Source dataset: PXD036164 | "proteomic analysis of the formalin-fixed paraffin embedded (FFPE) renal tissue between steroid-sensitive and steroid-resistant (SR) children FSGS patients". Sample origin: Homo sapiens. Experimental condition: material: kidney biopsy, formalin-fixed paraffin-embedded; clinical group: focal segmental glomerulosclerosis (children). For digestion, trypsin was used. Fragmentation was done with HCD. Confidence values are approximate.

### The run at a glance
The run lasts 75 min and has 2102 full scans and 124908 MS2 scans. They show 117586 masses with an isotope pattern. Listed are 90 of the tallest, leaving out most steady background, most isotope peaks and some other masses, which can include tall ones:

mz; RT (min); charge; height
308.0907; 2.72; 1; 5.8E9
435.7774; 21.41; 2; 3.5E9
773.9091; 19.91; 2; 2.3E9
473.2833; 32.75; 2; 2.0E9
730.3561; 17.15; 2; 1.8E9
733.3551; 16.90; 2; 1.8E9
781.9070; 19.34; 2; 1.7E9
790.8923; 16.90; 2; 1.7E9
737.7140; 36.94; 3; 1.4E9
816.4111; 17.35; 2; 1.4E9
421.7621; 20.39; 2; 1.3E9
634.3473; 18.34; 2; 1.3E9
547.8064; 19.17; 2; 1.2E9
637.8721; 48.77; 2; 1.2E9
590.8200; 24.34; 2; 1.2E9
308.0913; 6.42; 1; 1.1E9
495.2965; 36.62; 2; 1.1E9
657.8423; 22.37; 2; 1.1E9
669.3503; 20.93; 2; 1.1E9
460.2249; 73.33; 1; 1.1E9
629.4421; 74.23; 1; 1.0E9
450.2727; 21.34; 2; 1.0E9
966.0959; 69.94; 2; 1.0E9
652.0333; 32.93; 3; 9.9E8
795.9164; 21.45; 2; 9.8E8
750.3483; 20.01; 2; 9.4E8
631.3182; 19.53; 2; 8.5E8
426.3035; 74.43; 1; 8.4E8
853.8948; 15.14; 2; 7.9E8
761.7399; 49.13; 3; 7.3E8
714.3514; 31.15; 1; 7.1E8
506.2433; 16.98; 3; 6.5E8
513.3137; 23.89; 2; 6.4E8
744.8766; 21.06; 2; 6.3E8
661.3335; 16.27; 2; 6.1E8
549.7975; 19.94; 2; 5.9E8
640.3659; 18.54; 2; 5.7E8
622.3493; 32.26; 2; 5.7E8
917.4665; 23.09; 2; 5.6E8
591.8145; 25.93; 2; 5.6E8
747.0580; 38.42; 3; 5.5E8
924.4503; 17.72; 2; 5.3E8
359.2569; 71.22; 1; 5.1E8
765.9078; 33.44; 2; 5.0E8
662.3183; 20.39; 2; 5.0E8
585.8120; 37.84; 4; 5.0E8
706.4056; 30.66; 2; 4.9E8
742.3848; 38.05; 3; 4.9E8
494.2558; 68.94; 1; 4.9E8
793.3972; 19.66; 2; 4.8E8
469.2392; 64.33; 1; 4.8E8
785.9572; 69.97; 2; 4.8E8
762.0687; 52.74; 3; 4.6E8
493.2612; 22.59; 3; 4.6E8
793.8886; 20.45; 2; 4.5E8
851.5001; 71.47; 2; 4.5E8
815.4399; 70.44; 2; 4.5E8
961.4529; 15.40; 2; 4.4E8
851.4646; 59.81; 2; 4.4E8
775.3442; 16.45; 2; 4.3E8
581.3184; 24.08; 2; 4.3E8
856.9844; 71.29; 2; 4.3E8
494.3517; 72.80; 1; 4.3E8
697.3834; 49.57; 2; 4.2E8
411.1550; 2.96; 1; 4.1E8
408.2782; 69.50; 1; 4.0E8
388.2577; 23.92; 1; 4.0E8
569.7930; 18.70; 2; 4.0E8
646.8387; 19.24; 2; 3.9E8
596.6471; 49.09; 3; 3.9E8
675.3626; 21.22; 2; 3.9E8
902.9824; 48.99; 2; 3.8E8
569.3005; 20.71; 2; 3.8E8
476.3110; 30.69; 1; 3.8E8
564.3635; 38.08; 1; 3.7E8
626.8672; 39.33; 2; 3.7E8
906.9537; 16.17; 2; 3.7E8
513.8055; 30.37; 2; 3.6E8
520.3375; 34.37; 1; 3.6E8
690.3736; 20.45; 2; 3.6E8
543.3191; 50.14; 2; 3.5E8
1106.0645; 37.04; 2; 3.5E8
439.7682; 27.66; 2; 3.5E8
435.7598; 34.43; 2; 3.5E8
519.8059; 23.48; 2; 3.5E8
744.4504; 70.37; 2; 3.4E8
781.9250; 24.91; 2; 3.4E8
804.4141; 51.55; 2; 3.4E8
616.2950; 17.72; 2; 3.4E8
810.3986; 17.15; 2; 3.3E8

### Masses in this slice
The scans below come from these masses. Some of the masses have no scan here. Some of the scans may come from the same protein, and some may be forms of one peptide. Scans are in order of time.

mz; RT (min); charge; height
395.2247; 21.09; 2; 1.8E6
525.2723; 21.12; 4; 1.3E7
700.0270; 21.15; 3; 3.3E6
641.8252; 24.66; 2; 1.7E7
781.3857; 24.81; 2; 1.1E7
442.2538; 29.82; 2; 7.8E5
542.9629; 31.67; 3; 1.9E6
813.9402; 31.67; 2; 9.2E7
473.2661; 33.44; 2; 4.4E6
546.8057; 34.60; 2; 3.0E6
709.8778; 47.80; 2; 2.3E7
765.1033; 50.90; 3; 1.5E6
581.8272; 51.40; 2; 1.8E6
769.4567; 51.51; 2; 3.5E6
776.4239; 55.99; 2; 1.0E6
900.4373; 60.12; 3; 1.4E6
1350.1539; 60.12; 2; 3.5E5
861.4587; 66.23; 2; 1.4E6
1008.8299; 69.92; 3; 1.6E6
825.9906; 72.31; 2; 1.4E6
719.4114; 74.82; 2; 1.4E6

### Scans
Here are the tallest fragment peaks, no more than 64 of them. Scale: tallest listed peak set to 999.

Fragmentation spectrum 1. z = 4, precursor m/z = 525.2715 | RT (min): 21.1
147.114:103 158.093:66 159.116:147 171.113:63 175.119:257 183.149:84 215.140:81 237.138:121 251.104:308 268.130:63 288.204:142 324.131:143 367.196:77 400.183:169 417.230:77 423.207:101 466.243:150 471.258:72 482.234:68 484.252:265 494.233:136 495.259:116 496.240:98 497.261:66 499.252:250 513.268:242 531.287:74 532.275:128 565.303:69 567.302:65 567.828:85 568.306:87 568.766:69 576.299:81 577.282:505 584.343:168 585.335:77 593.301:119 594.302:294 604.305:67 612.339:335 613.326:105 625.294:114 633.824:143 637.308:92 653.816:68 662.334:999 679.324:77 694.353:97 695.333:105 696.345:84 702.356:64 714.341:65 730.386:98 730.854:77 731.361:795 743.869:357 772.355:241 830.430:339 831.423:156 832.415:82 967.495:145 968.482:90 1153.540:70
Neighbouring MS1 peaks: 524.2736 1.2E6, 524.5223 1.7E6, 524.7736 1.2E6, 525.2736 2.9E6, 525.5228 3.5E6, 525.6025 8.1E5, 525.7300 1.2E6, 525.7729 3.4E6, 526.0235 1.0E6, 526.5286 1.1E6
Fragment matches: y1 +R 175.119; y3 +QY 466.243; y4 +Q 594.302; y5 +H 731.361; y6 +V 830.430; y7 +H 967.495; y7 2+ 484.252; y9 2+ +GE 577.282; y10 2+ +L 633.824; y11 2+ +G 662.334; y12 2+ +Y 743.869; y12 3+ 496.240; b5 513.268; b6 +V 612.339; b8 +YG 832.415; y1-NH3 158.093; y5-NH3 714.341; y9-NH3 2+ 568.766; y11-NH3 2+ 653.816; b5-H2O 495.259; a2 183.149; a6 584.343; int. GL 171.113; int. HV 237.138; int. GEH 324.131; int. PSTN 400.183; int. PSTNV 499.252
Leading candidate: LPSTNVYGLGEHVHQQYR, very strong, 99%
Source protein: Maltase-glucoamylase (MGAM, O43451)

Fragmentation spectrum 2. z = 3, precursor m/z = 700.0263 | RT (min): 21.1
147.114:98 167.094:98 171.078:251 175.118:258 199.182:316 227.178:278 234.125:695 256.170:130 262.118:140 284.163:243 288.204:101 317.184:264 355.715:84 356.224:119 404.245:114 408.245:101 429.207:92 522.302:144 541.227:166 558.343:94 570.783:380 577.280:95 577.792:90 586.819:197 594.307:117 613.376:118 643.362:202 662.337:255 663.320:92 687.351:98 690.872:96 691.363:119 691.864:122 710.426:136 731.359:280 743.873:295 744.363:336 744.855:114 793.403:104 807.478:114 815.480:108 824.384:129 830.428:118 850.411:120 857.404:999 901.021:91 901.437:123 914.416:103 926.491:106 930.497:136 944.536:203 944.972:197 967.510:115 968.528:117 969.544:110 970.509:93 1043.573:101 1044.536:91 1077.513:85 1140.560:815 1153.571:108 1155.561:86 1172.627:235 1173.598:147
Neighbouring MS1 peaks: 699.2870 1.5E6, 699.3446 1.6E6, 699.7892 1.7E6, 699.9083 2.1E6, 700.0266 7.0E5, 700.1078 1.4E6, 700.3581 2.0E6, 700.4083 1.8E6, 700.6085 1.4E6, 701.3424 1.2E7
Same neutral mass as scan 1, at another charge and at about the same time. The peaks in common include that scan's y1, y4, y5, y6, y9 2+, y11 2+ and y12 2+.
Fragment matches: y1 +R 175.118; y4 +QQY 594.307; y5 +H 731.359; y6 +V 830.428; y9 +GEH 1153.571; y9 2+ 577.280; y11 2+ +GL 662.337; y12 2+ +Y 743.873; y13 2+ +V 793.403; y14 2+ +N 850.411; b14-NH3 2+ 744.363
Leading candidate: LPSTNVYGLGEHVHQQYR, very strong, 99%
Source protein: Maltase-glucoamylase (MGAM, O43451)

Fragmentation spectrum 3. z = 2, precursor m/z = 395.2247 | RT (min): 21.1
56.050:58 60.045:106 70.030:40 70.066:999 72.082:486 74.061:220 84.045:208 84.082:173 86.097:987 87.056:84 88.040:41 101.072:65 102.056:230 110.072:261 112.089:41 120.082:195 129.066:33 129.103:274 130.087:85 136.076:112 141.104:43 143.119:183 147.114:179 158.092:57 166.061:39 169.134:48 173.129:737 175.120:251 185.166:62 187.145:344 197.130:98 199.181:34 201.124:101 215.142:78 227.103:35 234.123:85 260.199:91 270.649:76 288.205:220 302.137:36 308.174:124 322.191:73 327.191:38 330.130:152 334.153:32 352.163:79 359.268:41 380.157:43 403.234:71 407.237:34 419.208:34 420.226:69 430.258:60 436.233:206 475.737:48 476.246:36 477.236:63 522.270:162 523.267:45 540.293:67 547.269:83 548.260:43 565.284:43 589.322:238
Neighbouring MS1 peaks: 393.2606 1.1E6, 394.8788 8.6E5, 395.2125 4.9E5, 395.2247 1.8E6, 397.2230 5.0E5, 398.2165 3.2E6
Fragment matches: y1 +K 147.114; y2 +I 260.199; y3 +V 359.268; y5 +DD 589.322; b2 +SL 201.124; y1-H2O 129.103; y1-NH3 130.087; a1 60.045; a2 173.129; int. DDV 330.130; imm. V 72.082; imm. K-NH3 84.082; imm. L/I 86.097; imm. D 88.040
Leading candidate: SLDDVIK, strong, 85%
Source protein: Aldehyde dehydrogenase 1A1 (ALDH1A1, P00352)

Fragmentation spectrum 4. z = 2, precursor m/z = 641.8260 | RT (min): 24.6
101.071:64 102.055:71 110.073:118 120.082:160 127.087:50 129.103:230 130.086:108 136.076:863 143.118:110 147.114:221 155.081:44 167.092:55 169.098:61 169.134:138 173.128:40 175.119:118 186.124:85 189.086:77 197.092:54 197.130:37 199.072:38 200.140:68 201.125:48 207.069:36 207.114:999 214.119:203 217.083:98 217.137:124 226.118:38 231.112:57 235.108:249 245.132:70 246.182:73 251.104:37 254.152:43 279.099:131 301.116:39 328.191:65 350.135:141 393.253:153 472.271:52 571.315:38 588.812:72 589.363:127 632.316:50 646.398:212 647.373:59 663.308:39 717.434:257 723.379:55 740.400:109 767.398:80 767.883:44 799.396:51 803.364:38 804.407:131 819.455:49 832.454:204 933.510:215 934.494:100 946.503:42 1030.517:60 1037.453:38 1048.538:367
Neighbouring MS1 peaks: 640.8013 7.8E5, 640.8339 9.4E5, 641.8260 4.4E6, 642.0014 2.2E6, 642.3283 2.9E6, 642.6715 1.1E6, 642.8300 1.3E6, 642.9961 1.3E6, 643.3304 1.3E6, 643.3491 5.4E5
Fragment matches: y1 +K 147.114; y2 +V 246.182; y3 +F 393.253; y5 +PV 589.363; y6 +G 646.398; y7 +A 717.434; y8 +D 832.454; y9 +T 933.510; y10 +D 1048.538; b2 +AY 235.108; b3 +D 350.135; b10 1037.453; y1-H2O 129.103; y1-NH3 130.086; y10-H2O 1030.517; a2 207.114; int. GP-CO 127.087; int. GP 155.081; int. PV-CO 169.134; int. DT-CO 189.086; int. PV 197.130; int. DT-H2O 199.072; int. DT 217.083; int. AGP 226.118; int. YD-CO 251.104; int. GPV 254.152; int. YD 279.099; imm. F 120.082; imm. Y 136.076
Leading candidate: AYDTDAGPVFVK, very strong, 99%
Source protein: Fructosamine-3-kinase (FN3K, Q9H479)

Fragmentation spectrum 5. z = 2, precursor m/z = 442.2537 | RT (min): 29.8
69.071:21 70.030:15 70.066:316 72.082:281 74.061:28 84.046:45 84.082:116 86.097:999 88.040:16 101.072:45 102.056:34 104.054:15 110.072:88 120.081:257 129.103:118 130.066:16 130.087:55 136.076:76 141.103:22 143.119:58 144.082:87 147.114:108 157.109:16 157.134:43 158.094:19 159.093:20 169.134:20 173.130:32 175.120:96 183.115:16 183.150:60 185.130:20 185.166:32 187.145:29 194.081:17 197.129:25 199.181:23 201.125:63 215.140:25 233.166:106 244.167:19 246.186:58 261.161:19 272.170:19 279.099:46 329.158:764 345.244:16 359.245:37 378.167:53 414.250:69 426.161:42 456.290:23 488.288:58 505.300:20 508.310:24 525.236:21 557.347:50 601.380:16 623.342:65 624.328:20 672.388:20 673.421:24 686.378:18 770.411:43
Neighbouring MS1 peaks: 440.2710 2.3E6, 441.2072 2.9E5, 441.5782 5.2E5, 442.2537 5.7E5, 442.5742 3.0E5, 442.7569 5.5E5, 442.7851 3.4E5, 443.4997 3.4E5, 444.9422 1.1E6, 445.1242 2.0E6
Fragment matches: y1 +K 147.114; y2 +V 246.186; y3 +V 345.244; y4 +Y 508.310; y5 +D 623.342; y6 +F 770.411; b2 +LF 261.161; y1-H2O 129.103; y1-NH3 130.087; a2 233.166; int. DY 279.099; int. DYV 378.167; int. FDYV 525.236; imm. V 72.082; imm. K-NH3 84.082; imm. L/I 86.097; imm. D 88.040; imm. F 120.081; imm. Y 136.076
Leading candidate: LFDYVVK, very strong, 99%
Source protein: Renin (REN, P00797)

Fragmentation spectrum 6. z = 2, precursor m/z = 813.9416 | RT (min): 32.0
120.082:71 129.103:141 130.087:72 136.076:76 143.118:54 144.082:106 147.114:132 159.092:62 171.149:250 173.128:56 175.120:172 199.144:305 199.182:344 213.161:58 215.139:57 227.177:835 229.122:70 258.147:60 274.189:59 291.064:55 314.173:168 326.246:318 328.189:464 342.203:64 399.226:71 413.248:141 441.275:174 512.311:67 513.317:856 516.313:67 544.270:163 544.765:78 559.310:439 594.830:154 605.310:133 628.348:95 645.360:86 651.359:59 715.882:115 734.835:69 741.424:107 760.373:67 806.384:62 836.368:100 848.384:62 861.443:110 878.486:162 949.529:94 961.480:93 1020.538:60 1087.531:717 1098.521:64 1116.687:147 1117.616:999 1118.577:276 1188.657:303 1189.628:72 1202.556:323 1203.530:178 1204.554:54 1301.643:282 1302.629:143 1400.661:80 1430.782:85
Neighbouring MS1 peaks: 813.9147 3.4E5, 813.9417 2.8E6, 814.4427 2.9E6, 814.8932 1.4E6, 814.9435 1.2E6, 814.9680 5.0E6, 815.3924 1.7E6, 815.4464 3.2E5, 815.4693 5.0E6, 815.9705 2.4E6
Fragment matches: y1 +K 147.114; y4 +QLQ 516.313; y5 +E 645.360; y6 +D 760.373; y7 +T 861.443; y9 +PE 1087.531; y9 2+ 544.270; y10 +D 1202.556; y11 +V 1301.643; b2 +LL 227.177; b3 +V 326.246; y1-H2O 129.103; y1-NH3 130.087; y2-NH3 258.147; a2 199.182; int. VVD 314.173
Leading candidate: LLVVDPETDEQLQK, very strong, 99%
Source protein: Na(+)/H(+) exchange regulatory cofactor NHE-RF1 (NHERF1, O14745)

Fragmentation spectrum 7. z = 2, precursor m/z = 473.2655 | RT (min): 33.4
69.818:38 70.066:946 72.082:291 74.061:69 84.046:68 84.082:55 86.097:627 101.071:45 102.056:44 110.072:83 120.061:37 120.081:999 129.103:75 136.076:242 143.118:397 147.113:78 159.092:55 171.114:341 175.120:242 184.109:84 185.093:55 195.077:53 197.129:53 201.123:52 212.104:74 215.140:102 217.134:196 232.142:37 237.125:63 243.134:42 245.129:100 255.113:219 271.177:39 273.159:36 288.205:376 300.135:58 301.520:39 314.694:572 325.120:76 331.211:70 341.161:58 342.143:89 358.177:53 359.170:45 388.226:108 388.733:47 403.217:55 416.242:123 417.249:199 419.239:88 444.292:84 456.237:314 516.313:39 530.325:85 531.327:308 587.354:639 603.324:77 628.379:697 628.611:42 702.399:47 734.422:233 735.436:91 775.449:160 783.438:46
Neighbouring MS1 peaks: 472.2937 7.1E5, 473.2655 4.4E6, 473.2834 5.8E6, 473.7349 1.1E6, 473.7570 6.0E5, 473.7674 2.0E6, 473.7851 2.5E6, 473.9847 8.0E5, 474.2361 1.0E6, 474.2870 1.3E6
Fragment matches: y1 +R 175.120; y2 +I 288.205; y3 +E 417.249; y5 +GI 587.354; y6 +F 734.422; y7 2+ +P 416.242; b2 +NP 212.104; b3 +F 359.170; y2-NH3 271.177; b2-NH3 195.077; b3-H2O 341.161; b3-NH3 342.143; a2 184.109; int. GI-CO 143.118; int. GI 171.114; int. IE-CO 215.140; int. PF-CO 217.134; int. IE 243.134; int. PF 245.129; imm. P 70.066; imm. E-H2O 84.046; imm. L/I 86.097; imm. E 102.056; imm. F 120.081
Leading candidate: NPFGIEIR, very strong, 99%
Source protein: Maltase-glucoamylase (MGAM, O43451)

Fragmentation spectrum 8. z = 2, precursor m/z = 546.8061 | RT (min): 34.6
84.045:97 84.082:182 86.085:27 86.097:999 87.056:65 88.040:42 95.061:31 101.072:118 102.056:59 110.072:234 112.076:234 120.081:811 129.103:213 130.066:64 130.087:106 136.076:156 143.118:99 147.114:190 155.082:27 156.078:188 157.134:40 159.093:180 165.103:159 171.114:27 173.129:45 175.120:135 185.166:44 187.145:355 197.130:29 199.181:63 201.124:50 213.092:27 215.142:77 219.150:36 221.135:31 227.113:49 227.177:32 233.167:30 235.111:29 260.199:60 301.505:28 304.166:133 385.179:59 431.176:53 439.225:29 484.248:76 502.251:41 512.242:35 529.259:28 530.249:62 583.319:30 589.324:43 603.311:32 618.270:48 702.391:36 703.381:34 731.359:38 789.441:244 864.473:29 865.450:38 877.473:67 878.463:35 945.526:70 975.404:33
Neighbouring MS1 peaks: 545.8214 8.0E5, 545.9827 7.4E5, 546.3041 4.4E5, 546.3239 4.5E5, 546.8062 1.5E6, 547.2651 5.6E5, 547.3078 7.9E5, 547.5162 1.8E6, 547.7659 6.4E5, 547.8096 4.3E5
Compared with scan 3, the neutral mass is about 303.16 Da heavier. Shared peaks include that scan's y1, y2 and y5.
Fragment matches: y1 +K 147.114; y2 +I 260.199; y5 +DDV 589.324; y7 +SL 789.441; y8 +K[+27.9949] 945.526; b2 +FK[+27.9949] 304.166; y1-H2O 129.103; y1-NH3 130.087; int. SLDD 431.176; imm. K-NH3 84.082; imm. L/I 86.097; imm. D 88.040; imm. F 120.081
Leading candidate: FK[+27.9949]SLDDVIK, strong, 90%
Source protein: Aldehyde dehydrogenase 1A1 (ALDH1A1, P00352)

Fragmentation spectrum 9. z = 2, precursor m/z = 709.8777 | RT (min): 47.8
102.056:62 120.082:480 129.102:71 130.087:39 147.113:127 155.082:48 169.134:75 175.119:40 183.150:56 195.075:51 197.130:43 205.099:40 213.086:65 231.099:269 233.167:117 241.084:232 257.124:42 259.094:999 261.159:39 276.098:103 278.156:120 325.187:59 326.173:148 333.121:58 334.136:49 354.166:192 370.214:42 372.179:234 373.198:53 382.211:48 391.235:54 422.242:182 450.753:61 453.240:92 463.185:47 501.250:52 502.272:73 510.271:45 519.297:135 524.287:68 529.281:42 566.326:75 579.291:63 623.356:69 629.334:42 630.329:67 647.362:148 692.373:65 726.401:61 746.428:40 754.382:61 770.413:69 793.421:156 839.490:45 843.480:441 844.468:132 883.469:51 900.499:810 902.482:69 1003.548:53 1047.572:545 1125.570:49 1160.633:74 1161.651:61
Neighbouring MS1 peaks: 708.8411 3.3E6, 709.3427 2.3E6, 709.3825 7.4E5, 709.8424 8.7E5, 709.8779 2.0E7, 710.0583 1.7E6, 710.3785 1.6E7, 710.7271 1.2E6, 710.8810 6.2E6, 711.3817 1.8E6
Fragment matches: y1 +K 147.113; y2 +M 278.156; y3 +I 391.235; y4 +Q 519.297; y5 +Q 647.362; y6 +V 746.428; y7 +P 843.480; y7 2+ 422.242; y8 +G 900.499; y8 2+ 450.753; y9 +F 1047.572; y9 2+ 524.287; y10 +I 1160.633; b2 +EE 259.094; b3 +I 372.179; y1-H2O 129.102; y1-NH3 130.087; y4-NH3 502.272; y5-NH3 630.329; y8-NH3 883.469; b2-H2O 241.084; b3-H2O 354.166; b7-H2O 754.382; a1 102.056; a2 231.099; int. GP 155.082; int. PV-CO 169.134; int. PV 197.130; int. FG 205.099; int. IF-CO 233.167; int. QQ 257.124; int. IF 261.159; int. PVQ 325.187; int. GPVQ 382.211; int. QQIM 501.250; imm. F 120.082
Leading candidate: EEIFGPVQQIMK, very strong, 99%
Source protein: Aldehyde dehydrogenase 1A1 (ALDH1A1, P00352)

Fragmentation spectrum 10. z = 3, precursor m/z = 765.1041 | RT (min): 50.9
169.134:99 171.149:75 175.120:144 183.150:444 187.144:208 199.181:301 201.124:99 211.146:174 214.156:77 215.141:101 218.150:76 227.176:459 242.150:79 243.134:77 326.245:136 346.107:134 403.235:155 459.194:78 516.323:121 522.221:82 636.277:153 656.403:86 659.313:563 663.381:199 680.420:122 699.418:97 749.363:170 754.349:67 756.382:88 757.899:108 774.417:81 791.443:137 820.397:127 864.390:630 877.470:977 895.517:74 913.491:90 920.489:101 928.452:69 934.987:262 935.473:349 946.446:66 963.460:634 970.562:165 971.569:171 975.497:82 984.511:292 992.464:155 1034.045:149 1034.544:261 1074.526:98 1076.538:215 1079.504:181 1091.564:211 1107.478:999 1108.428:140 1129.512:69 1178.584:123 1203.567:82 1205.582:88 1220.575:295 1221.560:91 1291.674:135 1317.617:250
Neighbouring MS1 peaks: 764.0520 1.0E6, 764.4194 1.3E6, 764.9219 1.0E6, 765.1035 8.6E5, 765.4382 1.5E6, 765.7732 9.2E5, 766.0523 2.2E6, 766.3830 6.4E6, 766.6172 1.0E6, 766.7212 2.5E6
Fragment matches: y1 +R 175.120; y11 2+ 656.403; y15 2+ 877.470; y16 2+ +D 934.987; y17 2+ +V 984.511; y18 2+ +V 1034.045; b2 +LL 227.176; b3 +V 326.245; a2 199.181; y18 2+ iso1 1034.544
Leading candidate: LLVVDPETDEQLQK[+14.0157]LGVQVR, very weak, 25% or LLVVDPETDE[+14.0157]QLQKLGVQVR, very weak, 10%
Source protein: Na(+)/H(+) exchange regulatory cofactor NHE-RF1 (NHERF1, O14745), if the peptide is right

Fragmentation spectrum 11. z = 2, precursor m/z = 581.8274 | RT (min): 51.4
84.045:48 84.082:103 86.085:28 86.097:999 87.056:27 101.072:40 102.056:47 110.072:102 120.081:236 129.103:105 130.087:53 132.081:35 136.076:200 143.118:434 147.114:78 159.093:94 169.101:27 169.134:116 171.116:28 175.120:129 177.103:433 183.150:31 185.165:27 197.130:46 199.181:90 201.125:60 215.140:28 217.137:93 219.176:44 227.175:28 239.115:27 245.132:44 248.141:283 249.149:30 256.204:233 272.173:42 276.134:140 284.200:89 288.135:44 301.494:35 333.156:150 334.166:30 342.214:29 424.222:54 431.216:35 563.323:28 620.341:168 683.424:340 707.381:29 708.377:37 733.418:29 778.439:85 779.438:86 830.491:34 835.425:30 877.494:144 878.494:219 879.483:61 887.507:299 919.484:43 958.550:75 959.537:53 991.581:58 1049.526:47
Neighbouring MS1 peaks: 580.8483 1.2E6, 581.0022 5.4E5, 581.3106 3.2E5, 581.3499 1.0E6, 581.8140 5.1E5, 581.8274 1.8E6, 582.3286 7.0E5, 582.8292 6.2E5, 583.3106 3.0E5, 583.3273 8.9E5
Fragment matches: y1 +R 175.120; y6 683.424; y6 2+ 342.214; y7 +F 830.491; y8 +G 887.507; y9 +A 958.550; b2 +[+57.0215]-FA 276.134; b3 +G 333.156; a1 177.103; a2 248.141; int. LI-CO 199.181; int. LI 227.175; imm. L/I 86.097; imm. N 87.056; imm. F 120.081
Leading candidate: [+57.0215]-FAGFPALINR, strong, 85%
Source protein: Maltase-glucoamylase (MGAM, O43451)

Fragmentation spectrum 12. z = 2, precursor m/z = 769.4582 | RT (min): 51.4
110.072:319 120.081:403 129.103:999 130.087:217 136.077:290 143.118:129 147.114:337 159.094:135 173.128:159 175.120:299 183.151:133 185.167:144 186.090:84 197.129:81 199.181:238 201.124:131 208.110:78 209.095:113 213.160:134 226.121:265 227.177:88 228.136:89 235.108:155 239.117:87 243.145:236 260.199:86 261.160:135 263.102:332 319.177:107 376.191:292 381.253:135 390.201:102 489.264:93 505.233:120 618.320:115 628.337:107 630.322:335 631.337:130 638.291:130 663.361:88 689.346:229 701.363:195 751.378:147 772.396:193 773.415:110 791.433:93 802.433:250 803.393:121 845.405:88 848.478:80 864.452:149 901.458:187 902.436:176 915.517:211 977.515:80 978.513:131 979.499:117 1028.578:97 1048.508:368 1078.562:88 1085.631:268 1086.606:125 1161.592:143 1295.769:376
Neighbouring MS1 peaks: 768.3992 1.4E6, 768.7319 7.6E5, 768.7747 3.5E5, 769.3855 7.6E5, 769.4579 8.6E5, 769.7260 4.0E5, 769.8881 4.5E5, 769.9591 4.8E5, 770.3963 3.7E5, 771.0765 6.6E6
Fragment matches: y1 +K 147.114; y2 +N 261.160; y3 +E 390.201; y4 +D 505.233; y5 +L 618.320; y6 +A 689.346; y7 +I 802.433; y8 +I 915.517; y10 +GL 1085.631; y12 +PL 1295.769; b2 +KN 243.145; y1-H2O 129.103; y1-NH3 130.087; b2-NH3 226.121; int. PLGL 381.253
Leading candidate: KNPLGLIIALDENK, very strong, 99%
Source protein: Maltase-glucoamylase (MGAM, O43451)
Probable co-eluting peptide: AC[+57.0215]NLDVILGFDGSR/2 at m/z 768.88, with y1 175.120; y3 319.177; y6 638.291; y7 751.378; y10 1078.562

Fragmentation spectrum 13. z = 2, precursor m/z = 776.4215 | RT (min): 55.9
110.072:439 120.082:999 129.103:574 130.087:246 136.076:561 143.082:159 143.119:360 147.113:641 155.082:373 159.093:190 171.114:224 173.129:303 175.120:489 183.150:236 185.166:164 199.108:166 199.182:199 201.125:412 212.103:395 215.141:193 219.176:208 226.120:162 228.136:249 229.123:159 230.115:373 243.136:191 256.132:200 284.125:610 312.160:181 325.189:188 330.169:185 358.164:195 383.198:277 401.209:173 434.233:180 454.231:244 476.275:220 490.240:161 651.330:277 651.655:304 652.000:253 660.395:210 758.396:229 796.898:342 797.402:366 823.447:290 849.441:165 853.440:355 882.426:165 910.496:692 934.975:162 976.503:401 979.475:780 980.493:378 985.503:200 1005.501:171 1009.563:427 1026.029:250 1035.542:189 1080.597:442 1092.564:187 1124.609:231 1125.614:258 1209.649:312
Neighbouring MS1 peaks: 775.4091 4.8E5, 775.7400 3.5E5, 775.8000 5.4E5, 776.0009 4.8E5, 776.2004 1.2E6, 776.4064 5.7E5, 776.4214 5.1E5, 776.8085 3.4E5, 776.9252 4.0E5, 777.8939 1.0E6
Fragment matches: y1 +K 147.113; y4 +DTL 476.275; y6 +AI 660.395; y7 +Y 823.447; y8 +S 910.496; y9 +V 1009.563; y10 +A 1080.597; y11 +E 1209.649; b2 +AA 143.082; b3 +S 230.115; y1-H2O 129.103; y1-NH3 130.087; b3-H2O 212.103; b4-H2O 325.189; b5-H2O 454.231; int. SLE 330.169; imm. Y 136.076
Leading candidate: AASLEAVSYAIDTLK, very strong, 99%
Source protein: Molybdopterin synthase catalytic subunit (MOCS2, O96007)

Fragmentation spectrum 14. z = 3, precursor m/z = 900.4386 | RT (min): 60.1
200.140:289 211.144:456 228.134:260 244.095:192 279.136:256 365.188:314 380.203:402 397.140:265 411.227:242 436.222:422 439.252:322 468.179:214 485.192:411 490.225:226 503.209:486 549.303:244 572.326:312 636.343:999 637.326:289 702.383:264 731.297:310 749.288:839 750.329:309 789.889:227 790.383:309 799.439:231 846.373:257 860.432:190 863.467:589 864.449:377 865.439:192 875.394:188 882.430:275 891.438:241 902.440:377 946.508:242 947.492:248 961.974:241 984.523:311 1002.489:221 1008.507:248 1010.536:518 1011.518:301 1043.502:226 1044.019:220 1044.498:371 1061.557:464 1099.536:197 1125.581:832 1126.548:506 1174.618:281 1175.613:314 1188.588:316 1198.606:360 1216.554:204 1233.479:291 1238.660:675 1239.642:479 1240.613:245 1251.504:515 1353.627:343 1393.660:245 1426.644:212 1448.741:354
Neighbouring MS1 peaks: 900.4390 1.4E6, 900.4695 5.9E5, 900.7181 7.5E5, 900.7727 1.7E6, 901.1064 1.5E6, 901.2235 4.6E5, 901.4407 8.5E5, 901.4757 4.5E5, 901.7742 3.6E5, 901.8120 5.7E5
Fragment matches: y3 +M[+15.9949]AK 365.188; y4 +A 436.222; y5 +L 549.303; y6 +S 636.343; y8 +NI 863.467; y9 +F 1010.536; y10 +D 1125.581; y11 +L 1238.660; b2 +QD 244.095; b5 +STA 503.209; b9 875.394; b13 1251.504; y2-H2O 200.140; y16-H2O 2+ 860.432; b5-H2O 485.192; b13-H2O 1233.479
Leading candidate: QDSTAPSSTSSSDPILDFNISLAM[+15.9949]AK, strong, 90%
Source protein: Na(+)/H(+) exchange regulatory cofactor NHE-RF1 (NHERF1, O14745)

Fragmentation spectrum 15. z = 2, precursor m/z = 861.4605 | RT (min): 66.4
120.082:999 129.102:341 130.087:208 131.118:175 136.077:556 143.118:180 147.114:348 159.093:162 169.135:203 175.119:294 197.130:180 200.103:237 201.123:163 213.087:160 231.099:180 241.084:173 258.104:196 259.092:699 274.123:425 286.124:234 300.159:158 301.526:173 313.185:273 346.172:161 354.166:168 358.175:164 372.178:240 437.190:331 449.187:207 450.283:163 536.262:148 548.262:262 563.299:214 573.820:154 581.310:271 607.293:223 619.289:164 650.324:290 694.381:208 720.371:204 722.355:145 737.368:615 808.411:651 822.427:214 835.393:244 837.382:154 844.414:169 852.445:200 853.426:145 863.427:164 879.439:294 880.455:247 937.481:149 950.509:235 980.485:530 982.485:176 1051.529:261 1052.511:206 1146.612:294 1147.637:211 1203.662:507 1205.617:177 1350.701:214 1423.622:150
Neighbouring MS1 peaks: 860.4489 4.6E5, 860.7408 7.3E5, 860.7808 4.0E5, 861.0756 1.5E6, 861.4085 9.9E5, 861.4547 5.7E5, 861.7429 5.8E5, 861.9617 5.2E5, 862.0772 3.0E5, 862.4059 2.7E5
Against scan 9, this peptide measures about 303.17 Da heavier. The peaks in common include that scan's b2, b3 and y1. Moved by the same mass, divided by the ion's charge: scan 9's y2 to 581.310 (y4 here), y5 to 950.509 (y7 here), y7 2+ to 573.820 (y9 2+ here), y8 to 1203.662 (y10 here).
Fragment matches: y1 +K 147.114; y4 +MK[+27.9949]F 581.310; y7 +QQI 950.509; y9 +PV 1146.612; y9 2+ 573.820; y10 +G 1203.662; y11 +F 1350.701; b2 +EE 259.092; b3 +I 372.178; y1-H2O 129.102; y1-NH3 130.087; y4-H2O 563.299; b2-H2O 241.084; b3-H2O 354.166; a2 231.099; prec-H2O 2+ 852.445; imm. F 120.082
Leading candidate: EEIFGPVQQIMK[+27.9949]FK, strong, 85%
Source protein: Aldehyde dehydrogenase 1A1 (ALDH1A1, P00352)

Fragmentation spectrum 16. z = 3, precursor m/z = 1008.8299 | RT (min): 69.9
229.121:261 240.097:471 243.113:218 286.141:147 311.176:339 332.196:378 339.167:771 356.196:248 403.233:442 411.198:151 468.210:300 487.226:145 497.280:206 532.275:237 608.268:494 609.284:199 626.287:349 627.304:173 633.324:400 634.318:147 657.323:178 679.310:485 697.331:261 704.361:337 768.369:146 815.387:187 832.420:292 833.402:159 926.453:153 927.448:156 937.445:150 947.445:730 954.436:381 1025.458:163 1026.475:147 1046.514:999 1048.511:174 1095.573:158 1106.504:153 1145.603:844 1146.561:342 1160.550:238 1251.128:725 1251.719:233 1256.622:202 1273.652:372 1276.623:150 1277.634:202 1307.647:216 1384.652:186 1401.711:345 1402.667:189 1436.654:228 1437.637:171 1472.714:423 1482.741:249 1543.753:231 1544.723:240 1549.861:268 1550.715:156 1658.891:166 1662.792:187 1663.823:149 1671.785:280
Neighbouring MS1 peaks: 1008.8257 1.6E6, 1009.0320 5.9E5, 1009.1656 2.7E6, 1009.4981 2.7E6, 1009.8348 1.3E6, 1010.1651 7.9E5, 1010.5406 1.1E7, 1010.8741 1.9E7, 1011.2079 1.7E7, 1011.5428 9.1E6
Fragment matches: y3 +GQK 332.196; y4 +A 403.233; y5 +E 532.275; y6 +T 633.324; y7 +A 704.361; y8 +Q 832.420; y9 +D 947.445; y10 +V 1046.514; y12 +QV 1273.652; y13 +Q 1401.711; y15 +AA 1543.753; b2 +[-17.0265]-QQ 240.097; b3 +V 339.167; b4 +E 468.210; b6 +GT 626.287; b10 1025.458; y8-NH3 815.387; y12-NH3 1256.622; y13-NH3 1384.652; b6-H2O 608.268; b7-H2O 679.310; b11-H2O 1106.504; a3 311.176; int. VE 229.121; int. VEG 286.141; int. QQV 356.196
Leading candidate: [-17.0265]-QQVEGTAQEAVSAAGAAAQQVVDQATEAGQK, very strong, 99%
Source protein: Adipogenesis regulatory factor (ADIRF, Q15847)

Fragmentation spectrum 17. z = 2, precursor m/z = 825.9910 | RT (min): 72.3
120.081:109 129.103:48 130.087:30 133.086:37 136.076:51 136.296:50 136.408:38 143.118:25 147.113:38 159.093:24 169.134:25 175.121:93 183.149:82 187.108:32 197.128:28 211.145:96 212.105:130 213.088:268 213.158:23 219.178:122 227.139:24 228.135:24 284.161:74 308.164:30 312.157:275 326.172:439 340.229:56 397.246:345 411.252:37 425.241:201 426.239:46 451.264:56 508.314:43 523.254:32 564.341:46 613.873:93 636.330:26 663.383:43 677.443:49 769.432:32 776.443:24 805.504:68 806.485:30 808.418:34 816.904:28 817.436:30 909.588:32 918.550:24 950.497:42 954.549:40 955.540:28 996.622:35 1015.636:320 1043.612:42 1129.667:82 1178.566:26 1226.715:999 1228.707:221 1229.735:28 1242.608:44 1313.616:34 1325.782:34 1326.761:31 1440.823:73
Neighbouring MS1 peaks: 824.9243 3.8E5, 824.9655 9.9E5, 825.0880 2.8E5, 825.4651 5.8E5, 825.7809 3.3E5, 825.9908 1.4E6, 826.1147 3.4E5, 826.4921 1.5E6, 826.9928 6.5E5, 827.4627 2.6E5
Fragment matches: y1 +R 175.121; y3 +YI 451.264; y4 +L 564.341; y5 +I 677.443; y6 +Q 805.504; y8 +PL 1015.636; y8 2+ 508.314; y9 +N 1129.667; y10 +P 1226.715; y10 2+ 613.873; y11 +V 1325.782; y12 +D 1440.823; y13 2+ +P 769.432; b2 +LP 211.145; b3 +D 326.172; b4 +V 425.241; b6 +PN 636.330; b3-H2O 308.164; a2 183.149; a4 397.246; int. VP-CO 169.134; int. VP 197.128; int. PN 212.105; int. PD 213.088; int. PDV 312.157; int. PDVPN 523.254; int. PNPLQI 663.383; imm. Y 136.076
Leading candidate: LPDVPNPLQILYIR, very strong, 99%
Source protein: FAD synthase (FLAD1, Q8NFF5)

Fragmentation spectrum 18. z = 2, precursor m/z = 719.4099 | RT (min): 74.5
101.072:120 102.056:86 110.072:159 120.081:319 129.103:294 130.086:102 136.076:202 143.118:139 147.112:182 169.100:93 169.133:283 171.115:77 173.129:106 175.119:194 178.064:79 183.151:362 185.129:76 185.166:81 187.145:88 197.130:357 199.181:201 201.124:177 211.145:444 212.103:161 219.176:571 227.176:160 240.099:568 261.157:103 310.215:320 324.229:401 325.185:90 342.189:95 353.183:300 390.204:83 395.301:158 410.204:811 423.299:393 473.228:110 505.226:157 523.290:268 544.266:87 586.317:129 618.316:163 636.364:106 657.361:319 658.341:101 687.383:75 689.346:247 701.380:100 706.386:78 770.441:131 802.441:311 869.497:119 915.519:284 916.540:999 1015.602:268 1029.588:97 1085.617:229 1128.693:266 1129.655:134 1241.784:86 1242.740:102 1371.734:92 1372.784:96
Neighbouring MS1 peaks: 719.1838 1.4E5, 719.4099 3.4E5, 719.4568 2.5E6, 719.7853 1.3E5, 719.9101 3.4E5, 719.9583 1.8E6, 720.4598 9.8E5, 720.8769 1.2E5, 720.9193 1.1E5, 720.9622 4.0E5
Against scan 12, this peptide measures about 100.10 Da lighter. Recurring here: scan 12's y2, y3, y4, y5, y6, y7, y8 and y10.
Fragment matches: y1 +K 147.112; y2 +N 261.157; y3 +E 390.204; y4 +D 505.226; y5 +L 618.316; y6 +A 689.346; y7 +I 802.441; y8 +I 915.519; y10 +GL 1085.617; b2 +[+27.9949]-NP 240.099; b3 +L 353.183; b4 +G 410.204; b5 +L 523.290; b6 +I 636.364; y1-H2O 129.103; y1-NH3 130.086; b9-NH3 916.540; a2 212.103; a3 325.185; imm. E 102.056
Leading candidate: [+27.9949]-NPLGLIIALDENK, strong, 90%
Source protein: Maltase-glucoamylase (MGAM, O43451)

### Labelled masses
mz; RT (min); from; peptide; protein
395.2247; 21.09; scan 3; SLDDVIK; ALDH1A1
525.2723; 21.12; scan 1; LPSTNVYGLGEHVHQQYR; MGAM
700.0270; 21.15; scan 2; LPSTNVYGLGEHVHQQYR; MGAM
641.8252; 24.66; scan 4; AYDTDAGPVFVK; FN3K
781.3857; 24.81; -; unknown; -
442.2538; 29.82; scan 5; LFDYVVK; REN
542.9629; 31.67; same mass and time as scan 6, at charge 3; LLVVDPETDEQLQK; NHERF1
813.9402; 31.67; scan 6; LLVVDPETDEQLQK; NHERF1
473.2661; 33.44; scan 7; NPFGIEIR; MGAM
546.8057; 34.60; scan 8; FK[+27.9949]SLDDVIK; ALDH1A1
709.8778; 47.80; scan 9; EEIFGPVQQIMK; ALDH1A1
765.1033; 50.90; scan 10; LLVVDPETDEQLQK[+14.0157]LGVQVR (only a guess); NHERF1, if the peptide is right
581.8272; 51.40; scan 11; [+57.0215]-FAGFPALINR; MGAM
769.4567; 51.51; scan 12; KNPLGLIIALDENK; MGAM
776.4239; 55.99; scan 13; AASLEAVSYAIDTLK; MOCS2
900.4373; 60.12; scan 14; QDSTAPSSTSSSDPILDFNISLAM[+15.9949]AK; NHERF1
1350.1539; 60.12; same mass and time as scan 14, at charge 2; QDSTAPSSTSSSDPILDFNISLAM[+15.9949]AK; NHERF1
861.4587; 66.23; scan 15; EEIFGPVQQIMK[+27.9949]FK; ALDH1A1
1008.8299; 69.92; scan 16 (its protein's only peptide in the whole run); [-17.0265]-QQVEGTAQEAVSAAGAAAQQVVDQATEAGQK; ADIRF (rests on one peptide)
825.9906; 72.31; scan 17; LPDVPNPLQILYIR; FLAD1
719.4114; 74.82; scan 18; [+27.9949]-NPLGLIIALDENK; MGAM

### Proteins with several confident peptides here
- Scans 1, 2, 7, 11, 12 and 18: 5 peptides of Maltase-glucoamylase (MGAM, O43451). These scans cover residues 258-275, 835-848, 1090-1097 and 1295-1304 of its 2753 residues.
- Scans 3, 8, 9 and 15: 4 peptides of Aldehyde dehydrogenase 1A1 (ALDH1A1, P00352). These scans cover residues 399-419 of its 501 residues.
- Scans 6 and 14: 2 peptides of Na(+)/H(+) exchange regulatory cofactor NHE-RF1 (NHERF1, O14745). These scans cover residues 88-101 and 306-331 of its 358 residues. Scan 10 may belong here too.